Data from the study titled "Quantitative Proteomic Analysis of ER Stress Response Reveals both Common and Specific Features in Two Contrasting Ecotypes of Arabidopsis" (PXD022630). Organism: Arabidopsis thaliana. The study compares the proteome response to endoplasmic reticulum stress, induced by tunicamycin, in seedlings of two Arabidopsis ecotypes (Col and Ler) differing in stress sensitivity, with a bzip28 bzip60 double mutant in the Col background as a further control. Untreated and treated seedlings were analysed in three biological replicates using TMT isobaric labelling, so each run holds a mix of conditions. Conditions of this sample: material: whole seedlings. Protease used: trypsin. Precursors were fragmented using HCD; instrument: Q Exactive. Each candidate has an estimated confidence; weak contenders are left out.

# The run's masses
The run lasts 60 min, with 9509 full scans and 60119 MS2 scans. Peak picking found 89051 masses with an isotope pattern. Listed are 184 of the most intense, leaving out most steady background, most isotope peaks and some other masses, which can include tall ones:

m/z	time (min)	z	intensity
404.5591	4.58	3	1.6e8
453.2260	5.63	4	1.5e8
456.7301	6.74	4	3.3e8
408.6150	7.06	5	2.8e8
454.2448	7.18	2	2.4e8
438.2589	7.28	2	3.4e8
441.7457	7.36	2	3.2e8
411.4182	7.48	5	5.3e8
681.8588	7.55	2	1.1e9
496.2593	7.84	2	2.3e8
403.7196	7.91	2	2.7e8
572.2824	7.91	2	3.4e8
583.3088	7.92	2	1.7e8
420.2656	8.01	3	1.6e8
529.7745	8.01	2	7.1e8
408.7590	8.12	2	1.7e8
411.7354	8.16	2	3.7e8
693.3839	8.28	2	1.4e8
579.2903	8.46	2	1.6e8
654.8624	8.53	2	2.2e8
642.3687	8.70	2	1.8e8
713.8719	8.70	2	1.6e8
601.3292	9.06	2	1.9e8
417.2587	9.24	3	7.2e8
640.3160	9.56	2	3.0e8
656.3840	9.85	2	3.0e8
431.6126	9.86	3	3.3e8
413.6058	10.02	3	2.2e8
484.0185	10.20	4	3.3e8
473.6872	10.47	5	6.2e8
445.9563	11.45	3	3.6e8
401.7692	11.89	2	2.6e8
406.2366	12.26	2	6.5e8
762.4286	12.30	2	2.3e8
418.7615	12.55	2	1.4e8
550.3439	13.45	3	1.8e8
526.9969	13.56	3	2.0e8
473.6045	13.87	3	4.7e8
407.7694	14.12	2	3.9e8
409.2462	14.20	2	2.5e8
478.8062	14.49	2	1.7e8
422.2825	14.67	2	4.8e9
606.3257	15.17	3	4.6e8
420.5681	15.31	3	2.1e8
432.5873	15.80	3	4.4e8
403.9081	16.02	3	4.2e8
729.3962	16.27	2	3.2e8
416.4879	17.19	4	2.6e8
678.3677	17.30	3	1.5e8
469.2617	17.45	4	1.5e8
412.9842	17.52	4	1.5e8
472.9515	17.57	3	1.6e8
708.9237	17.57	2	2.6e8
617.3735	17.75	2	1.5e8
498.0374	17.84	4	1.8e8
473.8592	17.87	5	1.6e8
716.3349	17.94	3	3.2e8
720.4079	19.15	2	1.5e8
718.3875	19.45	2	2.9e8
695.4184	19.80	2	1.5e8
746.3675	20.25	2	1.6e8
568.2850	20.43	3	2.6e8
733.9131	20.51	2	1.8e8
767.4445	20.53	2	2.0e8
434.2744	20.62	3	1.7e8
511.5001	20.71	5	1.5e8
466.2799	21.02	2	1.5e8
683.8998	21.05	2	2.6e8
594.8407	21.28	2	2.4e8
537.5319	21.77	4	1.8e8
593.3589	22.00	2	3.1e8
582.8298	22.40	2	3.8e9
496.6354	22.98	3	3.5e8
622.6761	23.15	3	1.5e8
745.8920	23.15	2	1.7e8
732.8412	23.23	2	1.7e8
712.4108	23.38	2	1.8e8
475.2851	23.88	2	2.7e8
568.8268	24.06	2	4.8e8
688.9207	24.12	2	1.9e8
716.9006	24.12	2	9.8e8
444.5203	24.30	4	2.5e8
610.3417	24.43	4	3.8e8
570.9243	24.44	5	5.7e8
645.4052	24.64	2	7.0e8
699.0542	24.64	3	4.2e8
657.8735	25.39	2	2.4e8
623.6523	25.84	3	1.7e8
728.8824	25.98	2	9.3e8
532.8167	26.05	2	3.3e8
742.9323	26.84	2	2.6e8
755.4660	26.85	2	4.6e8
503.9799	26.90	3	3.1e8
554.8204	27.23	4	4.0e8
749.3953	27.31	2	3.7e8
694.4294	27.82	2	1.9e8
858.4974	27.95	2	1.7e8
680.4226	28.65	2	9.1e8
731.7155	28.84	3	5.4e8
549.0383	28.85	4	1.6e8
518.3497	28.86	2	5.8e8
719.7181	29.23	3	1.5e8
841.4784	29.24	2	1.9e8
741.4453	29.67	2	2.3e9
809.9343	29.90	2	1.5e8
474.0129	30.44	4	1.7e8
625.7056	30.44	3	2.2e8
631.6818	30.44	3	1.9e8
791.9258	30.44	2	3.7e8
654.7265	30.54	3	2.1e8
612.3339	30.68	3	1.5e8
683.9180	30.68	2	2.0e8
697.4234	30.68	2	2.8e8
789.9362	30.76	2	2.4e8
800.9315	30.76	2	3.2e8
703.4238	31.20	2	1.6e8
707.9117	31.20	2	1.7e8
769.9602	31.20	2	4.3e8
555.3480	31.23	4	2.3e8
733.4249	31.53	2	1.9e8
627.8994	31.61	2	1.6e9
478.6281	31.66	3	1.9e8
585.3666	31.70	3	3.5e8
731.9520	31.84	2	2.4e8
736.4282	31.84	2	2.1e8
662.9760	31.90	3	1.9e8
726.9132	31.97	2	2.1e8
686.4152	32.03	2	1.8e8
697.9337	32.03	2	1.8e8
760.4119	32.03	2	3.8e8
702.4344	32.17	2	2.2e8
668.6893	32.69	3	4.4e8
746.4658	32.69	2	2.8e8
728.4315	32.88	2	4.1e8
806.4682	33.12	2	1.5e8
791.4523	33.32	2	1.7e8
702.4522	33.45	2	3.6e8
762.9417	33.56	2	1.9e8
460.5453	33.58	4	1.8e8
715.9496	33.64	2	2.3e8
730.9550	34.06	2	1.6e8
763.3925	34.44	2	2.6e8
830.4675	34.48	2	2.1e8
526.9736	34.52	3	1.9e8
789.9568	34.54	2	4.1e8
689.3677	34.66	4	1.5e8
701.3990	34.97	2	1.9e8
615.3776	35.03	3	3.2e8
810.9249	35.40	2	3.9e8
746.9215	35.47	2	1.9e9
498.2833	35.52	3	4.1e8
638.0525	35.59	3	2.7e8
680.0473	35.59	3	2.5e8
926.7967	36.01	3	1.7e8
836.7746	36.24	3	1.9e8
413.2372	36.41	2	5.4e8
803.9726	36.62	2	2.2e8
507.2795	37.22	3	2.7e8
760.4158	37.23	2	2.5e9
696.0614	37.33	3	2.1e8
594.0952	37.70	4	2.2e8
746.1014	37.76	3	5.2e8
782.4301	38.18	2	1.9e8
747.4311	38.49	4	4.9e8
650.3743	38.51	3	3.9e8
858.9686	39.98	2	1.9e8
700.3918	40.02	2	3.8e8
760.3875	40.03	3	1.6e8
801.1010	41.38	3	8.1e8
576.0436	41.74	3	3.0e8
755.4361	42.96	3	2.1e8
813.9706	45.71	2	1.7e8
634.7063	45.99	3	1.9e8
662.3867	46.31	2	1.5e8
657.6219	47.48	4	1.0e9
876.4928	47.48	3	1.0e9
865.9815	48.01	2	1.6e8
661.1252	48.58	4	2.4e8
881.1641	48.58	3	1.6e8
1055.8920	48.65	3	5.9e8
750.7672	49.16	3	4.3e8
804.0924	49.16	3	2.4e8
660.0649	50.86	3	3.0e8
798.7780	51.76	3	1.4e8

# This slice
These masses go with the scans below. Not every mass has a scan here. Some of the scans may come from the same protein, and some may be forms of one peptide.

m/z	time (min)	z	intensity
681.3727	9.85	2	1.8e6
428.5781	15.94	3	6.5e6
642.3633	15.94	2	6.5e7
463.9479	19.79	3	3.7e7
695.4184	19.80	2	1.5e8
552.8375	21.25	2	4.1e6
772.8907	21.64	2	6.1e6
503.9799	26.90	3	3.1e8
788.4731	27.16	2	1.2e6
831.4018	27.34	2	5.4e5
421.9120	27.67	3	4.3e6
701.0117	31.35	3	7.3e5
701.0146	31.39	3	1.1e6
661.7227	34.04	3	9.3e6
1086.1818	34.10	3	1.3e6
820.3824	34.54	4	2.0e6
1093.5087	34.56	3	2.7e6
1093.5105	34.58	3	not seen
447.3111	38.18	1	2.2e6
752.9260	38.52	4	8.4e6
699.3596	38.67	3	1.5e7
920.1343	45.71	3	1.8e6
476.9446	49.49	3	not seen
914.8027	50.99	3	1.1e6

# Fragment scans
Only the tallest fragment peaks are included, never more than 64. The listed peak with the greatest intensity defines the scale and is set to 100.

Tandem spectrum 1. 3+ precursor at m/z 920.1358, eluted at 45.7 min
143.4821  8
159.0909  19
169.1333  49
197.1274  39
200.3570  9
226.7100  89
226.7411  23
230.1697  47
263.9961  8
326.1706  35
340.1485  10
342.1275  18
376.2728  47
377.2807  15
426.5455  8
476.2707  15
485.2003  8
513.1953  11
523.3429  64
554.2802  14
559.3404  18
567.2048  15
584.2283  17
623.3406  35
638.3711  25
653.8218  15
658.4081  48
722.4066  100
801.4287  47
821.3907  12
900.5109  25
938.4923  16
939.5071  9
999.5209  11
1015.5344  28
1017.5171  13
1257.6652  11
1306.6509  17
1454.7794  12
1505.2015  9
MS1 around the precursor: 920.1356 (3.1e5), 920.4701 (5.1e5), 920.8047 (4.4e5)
Identified fragments:
230.17  cleaved tag
326.17  int VPE
342.13  int PED
376.27  y1
377.28  y1 isotope
476.27  b2
513.20  int PEDGN
523.34  y2
554.28  int PVELD
559.34  b3-CH4SO
584.23  int PEDGNA
623.34  b3
638.37  y3
658.41  b4-CH4SO
722.41  b4
801.43  y4
900.51  y5
999.52  b7-CH4SO
1015.53  y6
1257.67  y8
Shortlist:
- [TMT6plex]-M[Oxidation]VFVPEDGNAPVELDVYDFK[TMT6plex] (confidence 0.99)

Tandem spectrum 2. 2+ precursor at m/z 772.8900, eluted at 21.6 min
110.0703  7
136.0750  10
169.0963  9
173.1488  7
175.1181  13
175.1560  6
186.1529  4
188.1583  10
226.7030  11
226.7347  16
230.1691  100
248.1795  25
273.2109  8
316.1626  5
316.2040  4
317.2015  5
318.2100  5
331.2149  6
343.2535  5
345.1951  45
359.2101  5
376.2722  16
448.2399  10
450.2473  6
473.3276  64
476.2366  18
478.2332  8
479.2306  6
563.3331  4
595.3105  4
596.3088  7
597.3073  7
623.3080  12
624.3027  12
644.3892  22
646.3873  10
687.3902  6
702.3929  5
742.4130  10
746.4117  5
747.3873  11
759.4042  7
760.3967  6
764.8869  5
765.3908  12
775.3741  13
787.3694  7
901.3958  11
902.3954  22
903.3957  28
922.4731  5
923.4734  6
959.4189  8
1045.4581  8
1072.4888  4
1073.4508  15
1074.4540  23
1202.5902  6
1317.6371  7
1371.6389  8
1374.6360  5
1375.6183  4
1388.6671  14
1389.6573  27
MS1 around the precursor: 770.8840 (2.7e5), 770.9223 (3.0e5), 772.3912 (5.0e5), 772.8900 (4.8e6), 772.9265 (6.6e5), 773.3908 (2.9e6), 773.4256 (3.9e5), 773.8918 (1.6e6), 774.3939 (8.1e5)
Identified fragments:
136.08  Y immonium
230.17  cleaved tag
317.20  a1
345.20  b1
376.27  y1
448.24  a2
473.33  y2
476.24  b2
595.31  a3
623.31  b3
644.39  y4
759.40  y5
760.40  y5 isotope
901.40  b5
922.47  y6
Shortlist:
- [TMT6plex]-DMFYDGNPK[TMT6plex] (confidence 0.99)

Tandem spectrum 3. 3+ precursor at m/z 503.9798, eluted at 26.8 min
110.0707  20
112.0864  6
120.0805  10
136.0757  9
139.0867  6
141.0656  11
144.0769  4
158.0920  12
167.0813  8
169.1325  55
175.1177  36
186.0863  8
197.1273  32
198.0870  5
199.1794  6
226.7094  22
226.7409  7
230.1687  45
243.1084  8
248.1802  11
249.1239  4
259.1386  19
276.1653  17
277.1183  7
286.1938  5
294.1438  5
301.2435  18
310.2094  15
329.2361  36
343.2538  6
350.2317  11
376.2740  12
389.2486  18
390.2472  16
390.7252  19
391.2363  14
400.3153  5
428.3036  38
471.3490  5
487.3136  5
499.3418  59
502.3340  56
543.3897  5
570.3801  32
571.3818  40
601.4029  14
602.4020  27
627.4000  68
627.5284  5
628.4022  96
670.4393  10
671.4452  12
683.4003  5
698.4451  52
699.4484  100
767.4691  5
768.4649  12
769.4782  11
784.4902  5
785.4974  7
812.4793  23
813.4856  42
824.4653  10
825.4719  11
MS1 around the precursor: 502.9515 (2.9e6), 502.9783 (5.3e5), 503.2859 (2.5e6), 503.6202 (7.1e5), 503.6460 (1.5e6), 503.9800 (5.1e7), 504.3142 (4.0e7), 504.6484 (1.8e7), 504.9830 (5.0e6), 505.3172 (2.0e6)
Identified fragments:
112.09  R-NH3 immonium
158.09  y1-NH3
175.12  y1
230.17  cleaved tag
243.11  int GAN
259.14  y2-NH3
276.17  y2
301.24  a1
310.21  int PVL
329.24  b1
389.25  y3
400.32  a2
428.30  b2
471.35  a3
499.34  b3
502.33  y4
570.38  b4
601.40  y5
627.40  b5
670.44  a6
698.45  b6
784.49  a7
812.48  b7
Shortlist:
- [TMT6plex]-VVAAGANPVLITR (confidence 0.99)

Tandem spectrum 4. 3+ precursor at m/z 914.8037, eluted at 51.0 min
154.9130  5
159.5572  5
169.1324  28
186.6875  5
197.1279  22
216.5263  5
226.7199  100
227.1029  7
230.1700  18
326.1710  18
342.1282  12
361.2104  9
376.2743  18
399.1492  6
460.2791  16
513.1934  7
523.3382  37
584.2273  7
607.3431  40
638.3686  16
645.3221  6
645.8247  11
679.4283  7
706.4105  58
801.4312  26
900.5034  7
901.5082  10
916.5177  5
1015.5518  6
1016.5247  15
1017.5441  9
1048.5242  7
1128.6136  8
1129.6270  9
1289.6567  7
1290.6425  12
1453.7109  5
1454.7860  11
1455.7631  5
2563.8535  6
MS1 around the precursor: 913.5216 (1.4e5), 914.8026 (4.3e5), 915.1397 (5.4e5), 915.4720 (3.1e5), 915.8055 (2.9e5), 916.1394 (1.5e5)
Compared with scan 1, the neutral mass is about 16.00 Da lighter. Shared peaks include that scan's y1, y2, y3, y4 and y5. Shifted by that mass: scan 1's b2 to 460.28, b3 to 607.34, b4 to 706.41.
Identified fragments:
169.13  int VP-CO
197.13  int VP
227.10  int PE
230.17  cleaved tag
326.17  int VPE
342.13  int PED
361.21  b1
376.27  y1
399.15  int PEDG
460.28  b2
513.19  int PEDGN
523.34  y2
584.23  int PEDGNA
607.34  b3
638.37  y3
706.41  b4
801.43  y4
900.50  y5
1128.61  y7
1129.63  y7 isotope
1289.66  b10
Shortlist:
- [TMT6plex]-MVFVPEDGNAPVELDVYDFK[TMT6plex] (confidence 0.99)

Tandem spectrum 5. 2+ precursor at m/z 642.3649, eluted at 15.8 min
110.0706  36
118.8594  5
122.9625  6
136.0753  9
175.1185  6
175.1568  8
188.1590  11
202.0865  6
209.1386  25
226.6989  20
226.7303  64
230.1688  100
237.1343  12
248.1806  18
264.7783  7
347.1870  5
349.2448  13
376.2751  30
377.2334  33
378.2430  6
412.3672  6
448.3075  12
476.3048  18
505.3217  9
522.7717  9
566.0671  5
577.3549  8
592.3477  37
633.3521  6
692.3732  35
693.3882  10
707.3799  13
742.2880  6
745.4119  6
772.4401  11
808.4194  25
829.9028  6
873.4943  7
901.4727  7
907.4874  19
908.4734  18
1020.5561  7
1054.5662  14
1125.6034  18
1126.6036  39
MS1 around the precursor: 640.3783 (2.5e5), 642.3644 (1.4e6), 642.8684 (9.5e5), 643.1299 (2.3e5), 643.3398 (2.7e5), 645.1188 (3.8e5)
Identified fragments:
230.17  cleaved tag
349.24  a1
376.28  y1
377.23  b1
378.24  b1 isotope
448.31  a2
476.30  b2
505.32  y2
577.35  b3
592.35  y3
633.35  parent-H2O 2+
692.37  b4
693.39  b4 isotope
707.38  y4
808.42  y5
907.49  y6
908.47  b6
Shortlist:
- [TMT6plex]-FVTDSEK[TMT6plex] (confidence 0.99)

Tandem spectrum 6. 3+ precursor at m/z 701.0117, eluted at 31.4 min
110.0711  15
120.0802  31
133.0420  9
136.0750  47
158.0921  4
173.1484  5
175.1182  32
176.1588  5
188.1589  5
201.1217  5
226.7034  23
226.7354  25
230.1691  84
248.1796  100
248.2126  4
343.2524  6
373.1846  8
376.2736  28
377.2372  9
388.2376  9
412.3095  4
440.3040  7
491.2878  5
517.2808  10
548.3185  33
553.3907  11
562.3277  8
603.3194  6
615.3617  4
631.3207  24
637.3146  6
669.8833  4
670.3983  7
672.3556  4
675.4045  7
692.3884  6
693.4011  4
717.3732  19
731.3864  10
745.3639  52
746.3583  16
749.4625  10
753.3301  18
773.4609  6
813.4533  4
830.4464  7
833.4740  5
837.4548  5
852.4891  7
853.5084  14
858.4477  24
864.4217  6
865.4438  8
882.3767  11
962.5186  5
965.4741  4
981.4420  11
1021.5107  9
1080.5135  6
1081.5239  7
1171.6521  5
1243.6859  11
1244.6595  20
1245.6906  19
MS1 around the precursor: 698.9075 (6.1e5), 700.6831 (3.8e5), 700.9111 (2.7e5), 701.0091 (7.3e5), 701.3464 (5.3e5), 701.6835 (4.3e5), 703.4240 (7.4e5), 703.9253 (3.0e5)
Identified fragments:
120.08  F immonium
136.08  Y immonium
158.09  y1-NH3
175.12  y1
230.17  cleaved tag
388.24  b2
517.28  b3
603.32  a4
631.32  b4
717.37  a5
745.36  b5
746.36  b5 isotope
753.33  y6
830.45  a6
858.45  b6
882.38  y7
981.44  y8
1021.51  b7
1080.51  y9
1081.52  y9 isotope
Shortlist:
- [TMT6plex]-SAENNLYVVEGMQFDR (confidence 0.99)

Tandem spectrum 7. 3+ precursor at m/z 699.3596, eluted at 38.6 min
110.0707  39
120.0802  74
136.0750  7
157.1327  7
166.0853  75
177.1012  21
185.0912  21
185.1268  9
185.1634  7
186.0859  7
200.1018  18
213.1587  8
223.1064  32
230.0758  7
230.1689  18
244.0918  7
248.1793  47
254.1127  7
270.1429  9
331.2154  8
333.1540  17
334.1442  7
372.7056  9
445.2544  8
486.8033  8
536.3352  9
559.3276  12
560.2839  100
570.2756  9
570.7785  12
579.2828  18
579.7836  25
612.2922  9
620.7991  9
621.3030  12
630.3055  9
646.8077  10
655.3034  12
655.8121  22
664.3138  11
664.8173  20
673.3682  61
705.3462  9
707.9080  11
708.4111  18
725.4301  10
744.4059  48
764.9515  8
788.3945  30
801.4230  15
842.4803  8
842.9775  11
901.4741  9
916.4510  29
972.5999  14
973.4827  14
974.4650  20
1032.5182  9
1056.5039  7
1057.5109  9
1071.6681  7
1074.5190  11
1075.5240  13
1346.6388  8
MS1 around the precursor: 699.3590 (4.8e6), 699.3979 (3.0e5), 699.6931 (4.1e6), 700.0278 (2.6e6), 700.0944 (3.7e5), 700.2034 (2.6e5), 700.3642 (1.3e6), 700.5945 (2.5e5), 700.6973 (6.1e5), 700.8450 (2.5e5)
Identified fragments:
120.08  F immonium
157.13  int LA-CO
166.09  y1
185.13  int LA
185.16  int VL-CO
186.09  int QG
200.10  int AQ
213.16  int VL
223.11  y2
230.08  int ND
230.17  cleaved tag
244.09  int AGD
331.22  b1
333.15  y3-H2O
445.25  b2
560.28  b3
673.37  b4
744.41  b5
801.42  b6
916.45  b7
1056.50  b9-H2O
1057.51  b9-H2O isotope
1074.52  b9
1075.52  b9 isotope
Shortlist:
- [TMT6plex]-TNDLAGDGTTTSVVLAQGF (confidence 0.99)

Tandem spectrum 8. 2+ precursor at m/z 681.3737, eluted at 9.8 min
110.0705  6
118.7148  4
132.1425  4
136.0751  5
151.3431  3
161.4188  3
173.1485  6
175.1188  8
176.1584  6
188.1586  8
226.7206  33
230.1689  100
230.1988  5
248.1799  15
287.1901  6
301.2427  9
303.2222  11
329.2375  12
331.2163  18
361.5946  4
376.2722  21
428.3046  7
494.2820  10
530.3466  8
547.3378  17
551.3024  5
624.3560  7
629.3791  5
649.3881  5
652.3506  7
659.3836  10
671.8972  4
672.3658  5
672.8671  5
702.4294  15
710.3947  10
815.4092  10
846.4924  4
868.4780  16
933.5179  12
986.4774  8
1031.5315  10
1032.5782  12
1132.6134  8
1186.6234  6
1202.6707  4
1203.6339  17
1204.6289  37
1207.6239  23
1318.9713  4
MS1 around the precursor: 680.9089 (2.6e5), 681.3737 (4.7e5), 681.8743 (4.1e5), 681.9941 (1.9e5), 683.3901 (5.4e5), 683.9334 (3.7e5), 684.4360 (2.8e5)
Identified fragments:
136.08  Y immonium
230.17  cleaved tag
303.22  a1
331.22  b1
376.27  y1
494.28  b2
547.34  y3
551.30  b3
624.36  a4
652.35  b4
672.37  parent-H2O 2+
672.87  parent-NH3 2+
710.39  y4
815.41  b5
868.48  y6
986.48  b7
1031.53  y7
Shortlist:
- [TMT6plex]-TYGTYGNK[TMT6plex] (confidence 0.99)

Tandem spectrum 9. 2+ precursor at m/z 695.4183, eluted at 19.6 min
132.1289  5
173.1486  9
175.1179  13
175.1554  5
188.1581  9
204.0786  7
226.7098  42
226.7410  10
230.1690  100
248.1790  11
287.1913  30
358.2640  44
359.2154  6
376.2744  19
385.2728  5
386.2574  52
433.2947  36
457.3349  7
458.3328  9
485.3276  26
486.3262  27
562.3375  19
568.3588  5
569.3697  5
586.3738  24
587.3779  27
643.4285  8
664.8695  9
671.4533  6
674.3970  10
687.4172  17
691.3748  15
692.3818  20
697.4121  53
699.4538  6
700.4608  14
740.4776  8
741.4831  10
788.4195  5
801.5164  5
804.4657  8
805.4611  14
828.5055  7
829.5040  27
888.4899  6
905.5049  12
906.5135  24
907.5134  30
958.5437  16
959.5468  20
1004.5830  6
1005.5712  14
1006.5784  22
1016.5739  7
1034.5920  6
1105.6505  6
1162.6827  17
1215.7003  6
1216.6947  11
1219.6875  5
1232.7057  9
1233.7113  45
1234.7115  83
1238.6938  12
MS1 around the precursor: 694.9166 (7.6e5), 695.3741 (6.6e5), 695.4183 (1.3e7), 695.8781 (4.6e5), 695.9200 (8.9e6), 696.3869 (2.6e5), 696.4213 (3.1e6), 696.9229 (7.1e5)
Identified fragments:
230.17  cleaved tag
287.19  b1
358.26  a2
376.27  y1
386.26  b2
433.29  y2
457.33  a3
485.33  b3
562.34  y3
568.36  b4-H2O
586.37  b4
671.45  a5
691.37  y4
699.45  b5
804.47  y5
828.51  b6
888.49  y6-NH3
905.50  y6
1004.58  y7
Shortlist:
- [TMT6plex]-GVVTLEEGK[TMT6plex] (confidence 0.99)

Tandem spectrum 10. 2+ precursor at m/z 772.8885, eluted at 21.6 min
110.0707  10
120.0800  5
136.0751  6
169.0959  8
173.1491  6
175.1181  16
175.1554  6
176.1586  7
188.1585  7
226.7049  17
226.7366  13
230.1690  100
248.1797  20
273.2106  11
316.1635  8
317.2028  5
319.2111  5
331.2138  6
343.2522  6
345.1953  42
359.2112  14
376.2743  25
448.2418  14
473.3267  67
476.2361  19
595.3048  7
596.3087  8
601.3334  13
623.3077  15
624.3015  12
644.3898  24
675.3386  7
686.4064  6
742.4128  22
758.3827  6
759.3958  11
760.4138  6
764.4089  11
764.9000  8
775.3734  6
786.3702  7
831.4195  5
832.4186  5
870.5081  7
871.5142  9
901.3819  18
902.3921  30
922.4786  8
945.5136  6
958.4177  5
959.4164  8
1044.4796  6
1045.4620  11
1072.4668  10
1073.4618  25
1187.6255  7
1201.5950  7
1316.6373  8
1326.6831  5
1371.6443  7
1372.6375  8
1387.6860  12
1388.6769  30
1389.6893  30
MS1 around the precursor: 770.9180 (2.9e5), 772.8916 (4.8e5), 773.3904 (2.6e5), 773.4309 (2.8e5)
Same precursor as scan 2 and at about the same time. Shared peaks include that scan's b1, b2, b3, b5, y1, y2, y4 and y6.
Identified fragments:
120.08  F immonium
136.08  Y immonium
230.17  cleaved tag
317.20  a1
345.20  b1
376.27  y1
448.24  a2
473.33  y2
476.24  b2
595.30  a3
623.31  b3
624.30  b3 isotope
644.39  y4
786.37  b4
901.38  b5
922.48  y6
958.42  b6
1072.47  b7
Shortlist:
- [TMT6plex]-DMFYDGNPK[TMT6plex] (confidence 0.99)

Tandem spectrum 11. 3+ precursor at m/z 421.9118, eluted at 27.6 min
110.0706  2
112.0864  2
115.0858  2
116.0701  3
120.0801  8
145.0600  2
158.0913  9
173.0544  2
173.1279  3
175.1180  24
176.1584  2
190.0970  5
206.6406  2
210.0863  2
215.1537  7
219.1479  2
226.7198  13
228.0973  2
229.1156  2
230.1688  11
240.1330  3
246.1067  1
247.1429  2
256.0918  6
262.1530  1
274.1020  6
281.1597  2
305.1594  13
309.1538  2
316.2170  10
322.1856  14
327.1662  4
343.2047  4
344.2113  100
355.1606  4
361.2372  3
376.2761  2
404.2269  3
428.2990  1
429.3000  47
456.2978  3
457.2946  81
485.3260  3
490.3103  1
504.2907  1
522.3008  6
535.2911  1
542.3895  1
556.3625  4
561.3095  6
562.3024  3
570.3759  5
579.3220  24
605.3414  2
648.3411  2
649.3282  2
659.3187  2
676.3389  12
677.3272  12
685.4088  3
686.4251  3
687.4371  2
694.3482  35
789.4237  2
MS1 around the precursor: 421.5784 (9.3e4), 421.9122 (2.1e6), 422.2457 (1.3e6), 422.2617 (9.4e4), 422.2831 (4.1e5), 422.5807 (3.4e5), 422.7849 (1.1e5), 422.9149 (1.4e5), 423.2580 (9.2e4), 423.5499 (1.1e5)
Identified fragments:
112.09  R-NH3 immonium
120.08  F immonium
145.06  int DG-CO
158.09  y1-NH3
173.05  int DG
175.12  y1
219.15  int VF-CO
229.12  int LD
230.17  cleaved tag
247.14  int VF
256.09  int DGT-H2O
274.10  int DGT
281.16  y5-H2O 2+
305.16  y2-NH3
316.22  a1
322.19  y2
344.21  b1
429.30  a2
457.29  b2
504.29  y4-H2O
522.30  y4
561.31  y5-H2O
570.38  b3
579.32  y5
676.34  y6-H2O
677.33  y6-NH3
685.41  b4
694.35  y6
789.42  y7-H2O
Shortlist:
- [TMT6plex]-NILDGTVFR (confidence 0.99)

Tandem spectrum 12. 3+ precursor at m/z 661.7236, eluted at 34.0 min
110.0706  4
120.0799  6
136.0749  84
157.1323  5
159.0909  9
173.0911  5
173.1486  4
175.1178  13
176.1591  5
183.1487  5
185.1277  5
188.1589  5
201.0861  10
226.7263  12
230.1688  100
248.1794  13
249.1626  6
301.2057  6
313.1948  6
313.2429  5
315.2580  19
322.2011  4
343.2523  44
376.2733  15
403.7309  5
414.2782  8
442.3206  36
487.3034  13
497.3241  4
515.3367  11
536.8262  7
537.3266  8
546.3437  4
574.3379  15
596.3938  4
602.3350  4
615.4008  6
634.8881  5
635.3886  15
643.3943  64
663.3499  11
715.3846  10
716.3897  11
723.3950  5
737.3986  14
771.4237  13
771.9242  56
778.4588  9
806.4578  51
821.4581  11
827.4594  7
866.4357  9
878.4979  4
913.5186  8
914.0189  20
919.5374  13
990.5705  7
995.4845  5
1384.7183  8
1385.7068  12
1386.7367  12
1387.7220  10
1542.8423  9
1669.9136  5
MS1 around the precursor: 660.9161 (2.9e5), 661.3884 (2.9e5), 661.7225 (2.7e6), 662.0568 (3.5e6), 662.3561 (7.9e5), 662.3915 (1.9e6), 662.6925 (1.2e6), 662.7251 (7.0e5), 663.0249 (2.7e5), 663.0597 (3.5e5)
Identified fragments:
159.09  W immonium
175.12  y1
230.17  cleaved tag
315.26  a1
343.25  b1
442.32  b2
536.83  y7 2+
537.33  y7 2+ isotope
596.39  b4
634.89  b7 2+
715.38  y6
771.42  y11 2+
Shortlist:
- [TMT6plex]-LVPGWEK[TMT6plex]PIC[Carbamidomethyl]IGR (confidence 0.99)

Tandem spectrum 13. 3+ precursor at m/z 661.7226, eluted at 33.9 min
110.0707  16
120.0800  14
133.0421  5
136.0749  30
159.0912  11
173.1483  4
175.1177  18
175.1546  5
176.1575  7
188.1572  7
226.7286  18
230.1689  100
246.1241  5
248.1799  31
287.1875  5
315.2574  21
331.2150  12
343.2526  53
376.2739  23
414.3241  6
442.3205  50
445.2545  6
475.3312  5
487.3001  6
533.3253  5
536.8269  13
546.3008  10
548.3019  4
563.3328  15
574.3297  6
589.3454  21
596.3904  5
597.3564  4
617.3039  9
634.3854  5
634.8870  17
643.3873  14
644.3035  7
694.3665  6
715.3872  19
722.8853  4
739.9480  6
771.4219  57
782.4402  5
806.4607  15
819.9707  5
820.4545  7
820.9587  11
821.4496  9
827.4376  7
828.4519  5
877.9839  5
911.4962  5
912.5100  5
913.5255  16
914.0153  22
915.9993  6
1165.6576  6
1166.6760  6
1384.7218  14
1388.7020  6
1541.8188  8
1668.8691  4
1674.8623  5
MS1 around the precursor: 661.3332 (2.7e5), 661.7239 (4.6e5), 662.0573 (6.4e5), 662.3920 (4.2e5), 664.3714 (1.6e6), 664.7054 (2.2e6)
The same precursor as scan 12 and at about the same time. Recurring here: scan 12's b1, b2, b4, b7 2+, y1, y6, y7 2+ and y11 2+.
Identified fragments:
133.04  C(cam) immonium
159.09  W immonium
175.12  y1
230.17  cleaved tag
315.26  a1
343.25  b1
414.32  a2
442.32  b2
536.83  y7 2+
596.39  b4
634.89  b7 2+
715.39  y6
722.89  y10 2+
739.95  b9 2+
771.42  y11 2+
819.97  b10 2+
820.96  y12 2+
821.45  y12 2+ isotope
911.50  b6
912.51  b6 isotope
1541.82  y11
Shortlist:
- [TMT6plex]-LVPGWEK[TMT6plex]PIC[Carbamidomethyl]IGR (confidence 0.99)

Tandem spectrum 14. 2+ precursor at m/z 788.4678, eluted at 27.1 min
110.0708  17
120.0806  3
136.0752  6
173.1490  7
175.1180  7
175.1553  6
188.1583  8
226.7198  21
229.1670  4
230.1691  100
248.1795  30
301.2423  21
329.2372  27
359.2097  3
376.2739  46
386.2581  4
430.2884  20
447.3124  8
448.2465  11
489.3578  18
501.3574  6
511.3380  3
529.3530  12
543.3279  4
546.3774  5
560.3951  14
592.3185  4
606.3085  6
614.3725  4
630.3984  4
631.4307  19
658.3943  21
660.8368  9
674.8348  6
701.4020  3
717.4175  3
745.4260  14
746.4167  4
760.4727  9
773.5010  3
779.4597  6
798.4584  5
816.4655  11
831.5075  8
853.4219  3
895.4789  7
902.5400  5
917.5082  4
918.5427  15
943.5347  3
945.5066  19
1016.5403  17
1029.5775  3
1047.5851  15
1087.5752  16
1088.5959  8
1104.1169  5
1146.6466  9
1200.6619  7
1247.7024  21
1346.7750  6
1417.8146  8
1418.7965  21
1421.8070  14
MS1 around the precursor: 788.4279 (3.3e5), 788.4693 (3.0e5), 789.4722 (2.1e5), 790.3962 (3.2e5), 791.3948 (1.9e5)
Identified fragments:
230.17  cleaved tag
301.24  a1
329.24  b1
376.27  y1
430.29  b2
489.36  y2
501.36  a3
511.34  b3-H2O
529.35  b3
560.40  y3
630.40  a4
631.43  y4
658.39  b4
745.43  b5
746.42  b5 isotope
760.47  y5
779.46  parent-H2O 2+
798.46  b6-H2O
816.47  b6
831.51  y6
917.51  a7
918.54  y7
945.51  b7
1016.54  b8
1029.58  y8-H2O
1047.59  y8
1087.58  b9
1088.60  b9 isotope
1146.65  y9
1200.66  b10
1247.70  y10
Shortlist:
- [TMT6plex]-VTVESAEAALK[TMT6plex] (confidence 0.99)

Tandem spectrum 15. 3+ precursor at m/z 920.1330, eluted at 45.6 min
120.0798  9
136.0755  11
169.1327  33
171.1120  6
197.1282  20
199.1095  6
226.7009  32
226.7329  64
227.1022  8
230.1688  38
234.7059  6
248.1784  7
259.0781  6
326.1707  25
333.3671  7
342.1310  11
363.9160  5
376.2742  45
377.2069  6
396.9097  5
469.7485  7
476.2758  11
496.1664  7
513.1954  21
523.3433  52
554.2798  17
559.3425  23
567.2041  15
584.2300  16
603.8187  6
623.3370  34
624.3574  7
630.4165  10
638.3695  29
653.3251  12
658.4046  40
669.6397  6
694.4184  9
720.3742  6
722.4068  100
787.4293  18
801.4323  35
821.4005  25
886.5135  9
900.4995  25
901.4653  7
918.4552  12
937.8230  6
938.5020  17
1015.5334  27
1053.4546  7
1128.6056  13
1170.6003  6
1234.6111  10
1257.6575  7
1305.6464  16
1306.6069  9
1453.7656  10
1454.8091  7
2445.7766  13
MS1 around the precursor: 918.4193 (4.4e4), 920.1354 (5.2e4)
The same precursor as scan 1 and at about the same time. Recurring here: scan 1's b4, y1, y2, y3, y4, y5, y6 and y8.
Identified fragments:
120.08  F immonium
136.08  Y immonium
169.13  int VP-CO
197.13  int VP
199.11  int PE-CO
227.10  int PE
230.17  cleaved tag
326.17  int VPE
342.13  int PED
376.27  y1
377.21  b1
476.28  b2
513.20  int PEDGN
523.34  y2
554.28  int PVELD
559.34  b3-CH4SO
584.23  int PEDGNA
623.34  b3
638.37  y3
658.40  b4-CH4SO
694.42  a4
722.41  b4
801.43  y4
900.50  y5
1015.53  y6
1128.61  y7
1170.60  b9-CH4SO
1234.61  b9
1257.66  y8
1305.65  b10
1453.77  y10
Shortlist:
- [TMT6plex]-M[Oxidation]VFVPEDGNAPVELDVYDFK[TMT6plex] (confidence 0.99)

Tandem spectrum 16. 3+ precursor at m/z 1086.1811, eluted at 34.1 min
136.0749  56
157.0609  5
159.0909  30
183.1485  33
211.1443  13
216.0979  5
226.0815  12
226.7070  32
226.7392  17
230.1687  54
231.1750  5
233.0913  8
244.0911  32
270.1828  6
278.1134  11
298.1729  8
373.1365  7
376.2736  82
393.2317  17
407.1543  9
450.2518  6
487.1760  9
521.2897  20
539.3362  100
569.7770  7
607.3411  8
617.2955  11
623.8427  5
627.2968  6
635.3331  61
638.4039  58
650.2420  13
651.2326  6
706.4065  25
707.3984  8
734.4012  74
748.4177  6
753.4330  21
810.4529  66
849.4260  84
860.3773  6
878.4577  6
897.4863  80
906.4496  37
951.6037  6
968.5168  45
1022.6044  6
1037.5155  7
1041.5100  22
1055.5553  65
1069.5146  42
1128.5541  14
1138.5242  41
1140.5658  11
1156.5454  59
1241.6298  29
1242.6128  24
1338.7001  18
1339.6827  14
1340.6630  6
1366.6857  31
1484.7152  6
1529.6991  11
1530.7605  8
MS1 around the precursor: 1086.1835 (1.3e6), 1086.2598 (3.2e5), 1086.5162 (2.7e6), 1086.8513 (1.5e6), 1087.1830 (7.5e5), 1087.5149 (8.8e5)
Identified fragments:
136.07  Y immonium
159.09  W immonium
183.15  int PI-CO
211.14  int PI
216.10  int ASG
226.08  int NE-H2O
230.17  cleaved tag
231.18  cleaved tag isotope
244.09  int NE
278.11  int YN
298.17  int SPI
373.14  int ENE
376.27  y1
393.23  b1
407.15  int YNE
450.25  b2
487.18  int NENE
521.29  b3
539.34  y2
607.34  a4
617.30  int PIYNE
635.33  b4
638.40  y3
706.41  a5
707.40  a5 isotope
734.40  b5
753.43  y4
810.45  y5
849.43  b6
878.46  a7
897.49  y6
906.45  b7
968.52  y7
1041.51  a8
1055.56  y8
1069.51  b8
1128.55  a9
1138.52  b9-H2O
1156.55  b9
1241.63  y9
1242.61  y9 isotope
1338.70  a11
1339.68  a11 isotope
1366.69  b11
1484.72  y11
Shortlist:
- [TMT6plex]-YGANVDGYSPIYNENEWSASGDVYK[TMT6plex] (confidence 0.99)

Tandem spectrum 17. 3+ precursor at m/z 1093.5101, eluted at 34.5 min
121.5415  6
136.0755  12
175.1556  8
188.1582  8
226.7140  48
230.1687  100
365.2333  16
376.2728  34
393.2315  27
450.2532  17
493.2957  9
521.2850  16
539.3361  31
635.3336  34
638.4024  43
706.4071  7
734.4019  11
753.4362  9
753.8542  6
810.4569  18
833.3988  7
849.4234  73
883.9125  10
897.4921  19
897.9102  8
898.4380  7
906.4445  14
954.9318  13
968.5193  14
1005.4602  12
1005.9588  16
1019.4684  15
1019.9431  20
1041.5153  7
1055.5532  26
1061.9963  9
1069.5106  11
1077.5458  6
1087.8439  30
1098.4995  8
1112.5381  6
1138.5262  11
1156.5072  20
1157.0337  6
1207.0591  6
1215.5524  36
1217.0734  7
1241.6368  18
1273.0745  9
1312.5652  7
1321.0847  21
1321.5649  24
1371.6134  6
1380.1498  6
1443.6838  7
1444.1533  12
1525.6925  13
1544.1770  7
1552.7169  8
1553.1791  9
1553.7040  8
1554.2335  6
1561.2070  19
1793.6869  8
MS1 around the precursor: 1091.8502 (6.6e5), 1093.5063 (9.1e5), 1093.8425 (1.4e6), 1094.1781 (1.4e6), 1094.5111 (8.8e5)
Relative to scan 16, the neutral mass is about 21.99 Da heavier. The peaks in common include that scan's y2, y3, y4, y5, y6, y7, y8 and y9.
Identified fragments:
136.08  Y immonium
230.17  cleaved tag
365.23  a1
376.27  y1
393.23  b1
450.25  b2
493.30  a3
521.29  b3
539.34  y2
635.33  b4
638.40  y3
706.41  a5
734.40  b5
753.44  y4
810.46  y5
849.42  b6
897.49  y6
906.44  b7
968.52  y7
1041.52  a8
1055.55  y8
1062.00  y16 2+
1069.51  b8
1087.84  parent-NH3 3+
1138.53  b9-H2O
1207.06  y19-NH3 2+
1215.55  y19 2+
1241.64  y9
1273.07  y20 2+
1443.68  y24 2+
Shortlist:
- [TMT6plex]-YGANVDGYSPIYNENEWSASGDVYK[TMT6plex] with a sodium ion in place of a proton (+21.982 Da) (unlocalised) (confidence 0.90)

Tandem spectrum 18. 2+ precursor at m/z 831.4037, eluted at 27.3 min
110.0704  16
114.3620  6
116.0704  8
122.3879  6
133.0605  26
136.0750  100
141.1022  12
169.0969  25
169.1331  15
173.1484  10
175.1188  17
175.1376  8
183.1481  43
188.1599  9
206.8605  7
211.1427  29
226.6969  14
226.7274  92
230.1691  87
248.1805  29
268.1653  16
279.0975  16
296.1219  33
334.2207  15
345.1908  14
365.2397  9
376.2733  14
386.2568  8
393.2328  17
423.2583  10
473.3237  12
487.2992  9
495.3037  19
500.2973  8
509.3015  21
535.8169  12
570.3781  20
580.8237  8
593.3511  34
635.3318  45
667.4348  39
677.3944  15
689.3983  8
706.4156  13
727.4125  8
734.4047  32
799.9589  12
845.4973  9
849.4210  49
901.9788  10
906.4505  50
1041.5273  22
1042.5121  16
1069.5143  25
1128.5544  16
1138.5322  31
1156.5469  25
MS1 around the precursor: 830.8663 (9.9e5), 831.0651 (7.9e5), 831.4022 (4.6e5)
Against scan 16, this peptide measures about 1594.73 Da lighter. Recurring here: scan 16's b1, b4, b5, b6, b7, b8 and b9.
Identified fragments:
133.06  y1
136.08  Y immonium
230.17  cleaved tag
279.10  y2-NH3
296.12  y2
365.24  a1
393.23  b1
635.33  b4
706.42  a5
734.40  b5
849.42  b6
906.45  b7
1041.53  a8
1069.51  b8
1128.55  a9
1138.53  b9-H2O
1156.55  b9
Shortlist:
- [TMT6plex]-YGANVDGYSPIYN (confidence 0.99)

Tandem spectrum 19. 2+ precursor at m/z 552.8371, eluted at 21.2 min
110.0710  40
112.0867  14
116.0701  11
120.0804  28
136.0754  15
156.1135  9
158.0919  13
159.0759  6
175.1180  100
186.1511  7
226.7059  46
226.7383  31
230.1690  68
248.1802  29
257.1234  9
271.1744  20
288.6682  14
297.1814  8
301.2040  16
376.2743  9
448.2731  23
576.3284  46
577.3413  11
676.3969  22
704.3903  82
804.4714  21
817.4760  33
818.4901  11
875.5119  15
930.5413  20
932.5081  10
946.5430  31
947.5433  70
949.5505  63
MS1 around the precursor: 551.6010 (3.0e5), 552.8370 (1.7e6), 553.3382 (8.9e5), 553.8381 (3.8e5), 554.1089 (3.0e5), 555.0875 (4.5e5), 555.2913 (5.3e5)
Identified fragments:
112.09  R-NH3 immonium
120.08  F immonium
158.09  y1-NH3
175.12  y1
230.17  cleaved tag
257.12  int QQ
271.17  y2-NH3
301.20  b1
448.27  b2
576.33  b3
577.34  b3 isotope
676.40  a4
704.39  b4
804.47  y6
817.48  b5
818.49  b5 isotope
930.54  b6
Shortlist:
- [TMT6plex]-AFQQIIR (confidence 0.99)

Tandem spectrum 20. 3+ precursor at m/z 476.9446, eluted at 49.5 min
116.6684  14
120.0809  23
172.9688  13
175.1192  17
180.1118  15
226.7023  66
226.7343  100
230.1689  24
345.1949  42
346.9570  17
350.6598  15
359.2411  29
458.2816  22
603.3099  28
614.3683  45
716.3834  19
Identified fragments:
175.12  y1
230.17  cleaved tag
345.19  b1
359.24  y3
458.28  b2
603.31  y5
614.37  b4
716.38  y6
Shortlist:
- [TMT6plex]-DLVGVLEDAIR (confidence 0.99)

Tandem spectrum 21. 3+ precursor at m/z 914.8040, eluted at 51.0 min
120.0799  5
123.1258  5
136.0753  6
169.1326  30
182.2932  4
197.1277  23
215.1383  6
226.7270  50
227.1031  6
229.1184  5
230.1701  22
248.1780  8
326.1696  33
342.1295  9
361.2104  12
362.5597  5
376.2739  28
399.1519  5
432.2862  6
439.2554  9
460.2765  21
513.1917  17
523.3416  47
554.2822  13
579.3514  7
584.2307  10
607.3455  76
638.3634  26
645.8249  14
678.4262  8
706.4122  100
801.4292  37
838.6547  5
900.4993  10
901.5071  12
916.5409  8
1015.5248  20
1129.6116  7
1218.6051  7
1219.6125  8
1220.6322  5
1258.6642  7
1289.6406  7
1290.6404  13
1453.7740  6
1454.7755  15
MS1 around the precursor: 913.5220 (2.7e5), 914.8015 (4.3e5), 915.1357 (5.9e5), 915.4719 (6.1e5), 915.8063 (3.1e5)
The same precursor as scan 4 and at about the same time. Recurring here: scan 4's b3, b4, b10, y1, y2, y3, y4 and y5.
Identified fragments:
120.08  F immonium
136.08  Y immonium
169.13  int VP-CO
197.13  int VP
227.10  int PE
229.12  int VE
230.17  cleaved tag
326.17  int VPE
342.13  int PED
361.21  b1
376.27  y1
399.15  int PEDG
432.29  a2
439.26  int PVEL
460.28  b2
513.19  int PEDGN
523.34  y2
554.28  int PVELD
579.35  a3
584.23  int PEDGNA
607.35  b3
638.36  y3
678.43  a4
706.41  b4
801.43  y4
900.50  y5
1015.52  y6
1218.61  b9
1219.61  b9 isotope
1220.63  b9 2nd isotope
1289.64  b10
1453.77  y10
Shortlist:
- [TMT6plex]-MVFVPEDGNAPVELDVYDFK[TMT6plex] (confidence 0.99)

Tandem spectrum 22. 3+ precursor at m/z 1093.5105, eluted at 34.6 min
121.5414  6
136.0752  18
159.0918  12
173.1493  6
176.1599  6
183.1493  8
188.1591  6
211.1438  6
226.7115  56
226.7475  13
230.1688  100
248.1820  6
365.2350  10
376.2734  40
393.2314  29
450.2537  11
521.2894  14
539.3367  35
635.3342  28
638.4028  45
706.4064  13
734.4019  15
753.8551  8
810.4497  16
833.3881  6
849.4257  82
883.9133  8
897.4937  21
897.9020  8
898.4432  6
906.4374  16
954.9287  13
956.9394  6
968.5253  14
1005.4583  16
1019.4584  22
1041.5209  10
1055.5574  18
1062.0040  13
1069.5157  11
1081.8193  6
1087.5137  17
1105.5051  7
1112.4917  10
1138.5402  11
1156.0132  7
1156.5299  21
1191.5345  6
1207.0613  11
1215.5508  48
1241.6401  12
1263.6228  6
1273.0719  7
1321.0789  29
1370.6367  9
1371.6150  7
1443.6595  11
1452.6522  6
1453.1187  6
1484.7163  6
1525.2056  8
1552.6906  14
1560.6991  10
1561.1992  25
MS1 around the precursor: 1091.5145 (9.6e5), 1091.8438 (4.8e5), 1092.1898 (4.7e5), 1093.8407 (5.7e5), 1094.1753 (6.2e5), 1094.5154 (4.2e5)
Same precursor as scan 17 and at about the same time. Shared peaks include that scan's y6, y7, y8, y9, y16 2+, y19 2+, y20 2+ and y24 2+.
Identified fragments:
136.08  Y immonium
159.09  W immonium
183.15  int PI-CO
211.14  int PI
230.17  cleaved tag
365.24  a1
376.27  y1
393.23  b1
450.25  b2
521.29  b3
539.34  y2
635.33  b4
638.40  y3
706.41  a5
734.40  b5
810.45  y5
849.43  b6
897.49  y6
906.44  b7
956.94  y14 2+
968.53  y7
1041.52  a8
1055.56  y8
1062.00  y16 2+
1069.52  b8
1087.51  parent-H2O 3+
1105.51  y17 2+
1138.54  b9-H2O
1156.53  b9
1207.06  y19-NH3 2+
1215.55  y19 2+
1241.64  y9
1273.07  y20 2+
1443.66  y24 2+
1484.72  y11
Shortlist:
- [TMT6plex]-YGANVDGYSPIYNENEWSASGDVYK[TMT6plex] with a sodium ion in place of a proton (+21.982 Da) (unlocalised) (confidence 0.90)

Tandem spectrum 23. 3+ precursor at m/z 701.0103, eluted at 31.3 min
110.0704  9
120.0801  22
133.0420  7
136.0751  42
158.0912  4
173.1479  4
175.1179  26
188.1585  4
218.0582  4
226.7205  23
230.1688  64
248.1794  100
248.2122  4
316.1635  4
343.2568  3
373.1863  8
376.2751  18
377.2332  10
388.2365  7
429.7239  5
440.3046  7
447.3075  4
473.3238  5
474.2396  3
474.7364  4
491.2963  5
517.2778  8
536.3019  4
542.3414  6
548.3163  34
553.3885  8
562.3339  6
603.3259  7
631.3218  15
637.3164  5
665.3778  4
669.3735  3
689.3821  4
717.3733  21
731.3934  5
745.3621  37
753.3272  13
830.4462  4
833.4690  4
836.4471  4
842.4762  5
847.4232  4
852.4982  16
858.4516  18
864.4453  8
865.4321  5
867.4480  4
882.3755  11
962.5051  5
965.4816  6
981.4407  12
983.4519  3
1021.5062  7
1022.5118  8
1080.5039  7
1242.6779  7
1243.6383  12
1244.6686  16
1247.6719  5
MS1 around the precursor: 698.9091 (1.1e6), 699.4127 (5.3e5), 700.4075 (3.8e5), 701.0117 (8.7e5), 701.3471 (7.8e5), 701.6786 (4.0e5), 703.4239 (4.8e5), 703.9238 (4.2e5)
The same precursor as scan 6 and at about the same time. Recurring here: that scan's b5, b6, b7, y1, y6, y7, y8 and y9.
Identified fragments:
120.08  F immonium
136.08  Y immonium
158.09  y1-NH3
175.12  y1
230.17  cleaved tag
388.24  b2
517.28  b3
603.33  a4
631.32  b4
717.37  a5
745.36  b5
753.33  y6
830.45  a6
858.45  b6
882.38  y7
981.44  y8
1021.51  b7
1022.51  b7 isotope
1080.50  y9
Shortlist:
- [TMT6plex]-SAENNLYVVEGMQFDR (confidence 0.99)

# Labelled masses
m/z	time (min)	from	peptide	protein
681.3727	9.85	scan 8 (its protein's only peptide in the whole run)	[TMT6plex]-TYGTYGNK[TMT6plex]	JAL5 (rests on one peptide)
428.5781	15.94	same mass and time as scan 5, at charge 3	[TMT6plex]-FVTDSEK[TMT6plex]	CPN60B1 (or a close relative)
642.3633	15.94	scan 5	[TMT6plex]-FVTDSEK[TMT6plex]	CPN60B1 (or a close relative)
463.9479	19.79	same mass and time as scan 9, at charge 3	[TMT6plex]-GVVTLEEGK[TMT6plex]	CPN60B1 (or a close relative)
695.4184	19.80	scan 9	[TMT6plex]-GVVTLEEGK[TMT6plex]	CPN60B1 (or a close relative)
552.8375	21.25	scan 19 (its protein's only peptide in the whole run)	[TMT6plex]-AFQQIIR	EMB2001 (rests on one peptide)
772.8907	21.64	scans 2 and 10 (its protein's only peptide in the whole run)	[TMT6plex]-DMFYDGNPK[TMT6plex]	Selenoprotein O (A0A178U9F5) (rests on one peptide)
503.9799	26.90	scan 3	[TMT6plex]-VVAAGANPVLITR	CPN60B1 (or a close relative)
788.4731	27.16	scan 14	[TMT6plex]-VTVESAEAALK[TMT6plex]	At5g14590
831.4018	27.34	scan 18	[TMT6plex]-YGANVDGYSPIYN	PSBR
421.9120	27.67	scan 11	[TMT6plex]-NILDGTVFR	At5g14590
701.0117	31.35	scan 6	[TMT6plex]-SAENNLYVVEGMQFDR	CPN60B1 (or a close relative)
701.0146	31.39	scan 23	[TMT6plex]-SAENNLYVVEGMQFDR	CPN60B1 (or a close relative)
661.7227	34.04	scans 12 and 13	[TMT6plex]-LVPGWEK[TMT6plex]PIC[Carbamidomethyl]IGR	At5g14590
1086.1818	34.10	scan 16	[TMT6plex]-YGANVDGYSPIYNENEWSASGDVYK[TMT6plex]	PSBR
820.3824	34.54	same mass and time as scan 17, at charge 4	[TMT6plex]-YGANVDGYSPIYNENEWSASGDVYK[TMT6plex] and a sodium ion in place of a proton (+21.982 Da), position not fixed by the fragments	PSBR
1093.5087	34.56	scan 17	[TMT6plex]-YGANVDGYSPIYNENEWSASGDVYK[TMT6plex] plus a sodium ion in place of a proton (+21.982 Da), site not determined	PSBR
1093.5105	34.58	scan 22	[TMT6plex]-YGANVDGYSPIYNENEWSASGDVYK[TMT6plex] with a sodium ion in place of a proton (+21.982 Da); the site is not settled	PSBR
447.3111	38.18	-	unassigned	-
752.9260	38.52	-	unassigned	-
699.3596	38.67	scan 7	[TMT6plex]-TNDLAGDGTTTSVVLAQGF	CPN60B1 (or a close relative)
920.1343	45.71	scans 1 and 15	[TMT6plex]-M[Oxidation]VFVPEDGNAPVELDVYDFK[TMT6plex]	At5g14590
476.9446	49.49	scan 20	[TMT6plex]-DLVGVLEDAIR	CPN60B1 (or a close relative)
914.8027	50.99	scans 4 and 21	[TMT6plex]-MVFVPEDGNAPVELDVYDFK[TMT6plex]	At5g14590

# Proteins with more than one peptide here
- Scans 1, 4, 11, 12, 13, 14, 15 and 21: 4 peptides of Isocitrate dehydrogenase [NADP], chloroplastic/mitochondrial (At5g14590, Q8LPJ5). These scans cover residues 128-138, 173-181, 192-204 and 226-245 of its 485 residues.
- Scans 3, 5, 6, 7, 9, 20 and 23: 6 peptides of Chaperonin 60 subunit beta 1, chloroplastic (CPN60B1, P21240). These scans cover residues 136-154, 161-173, 227-251, 258-264 and 286-296 of its 600 residues. Each could also come from a close relative.
- Scans 16, 17, 18 and 22: 2 peptides of Photosystem II 10 kDa polypeptide, chloroplastic (PSBR, P27202). These scans cover residues 84-108 of its 140 residues.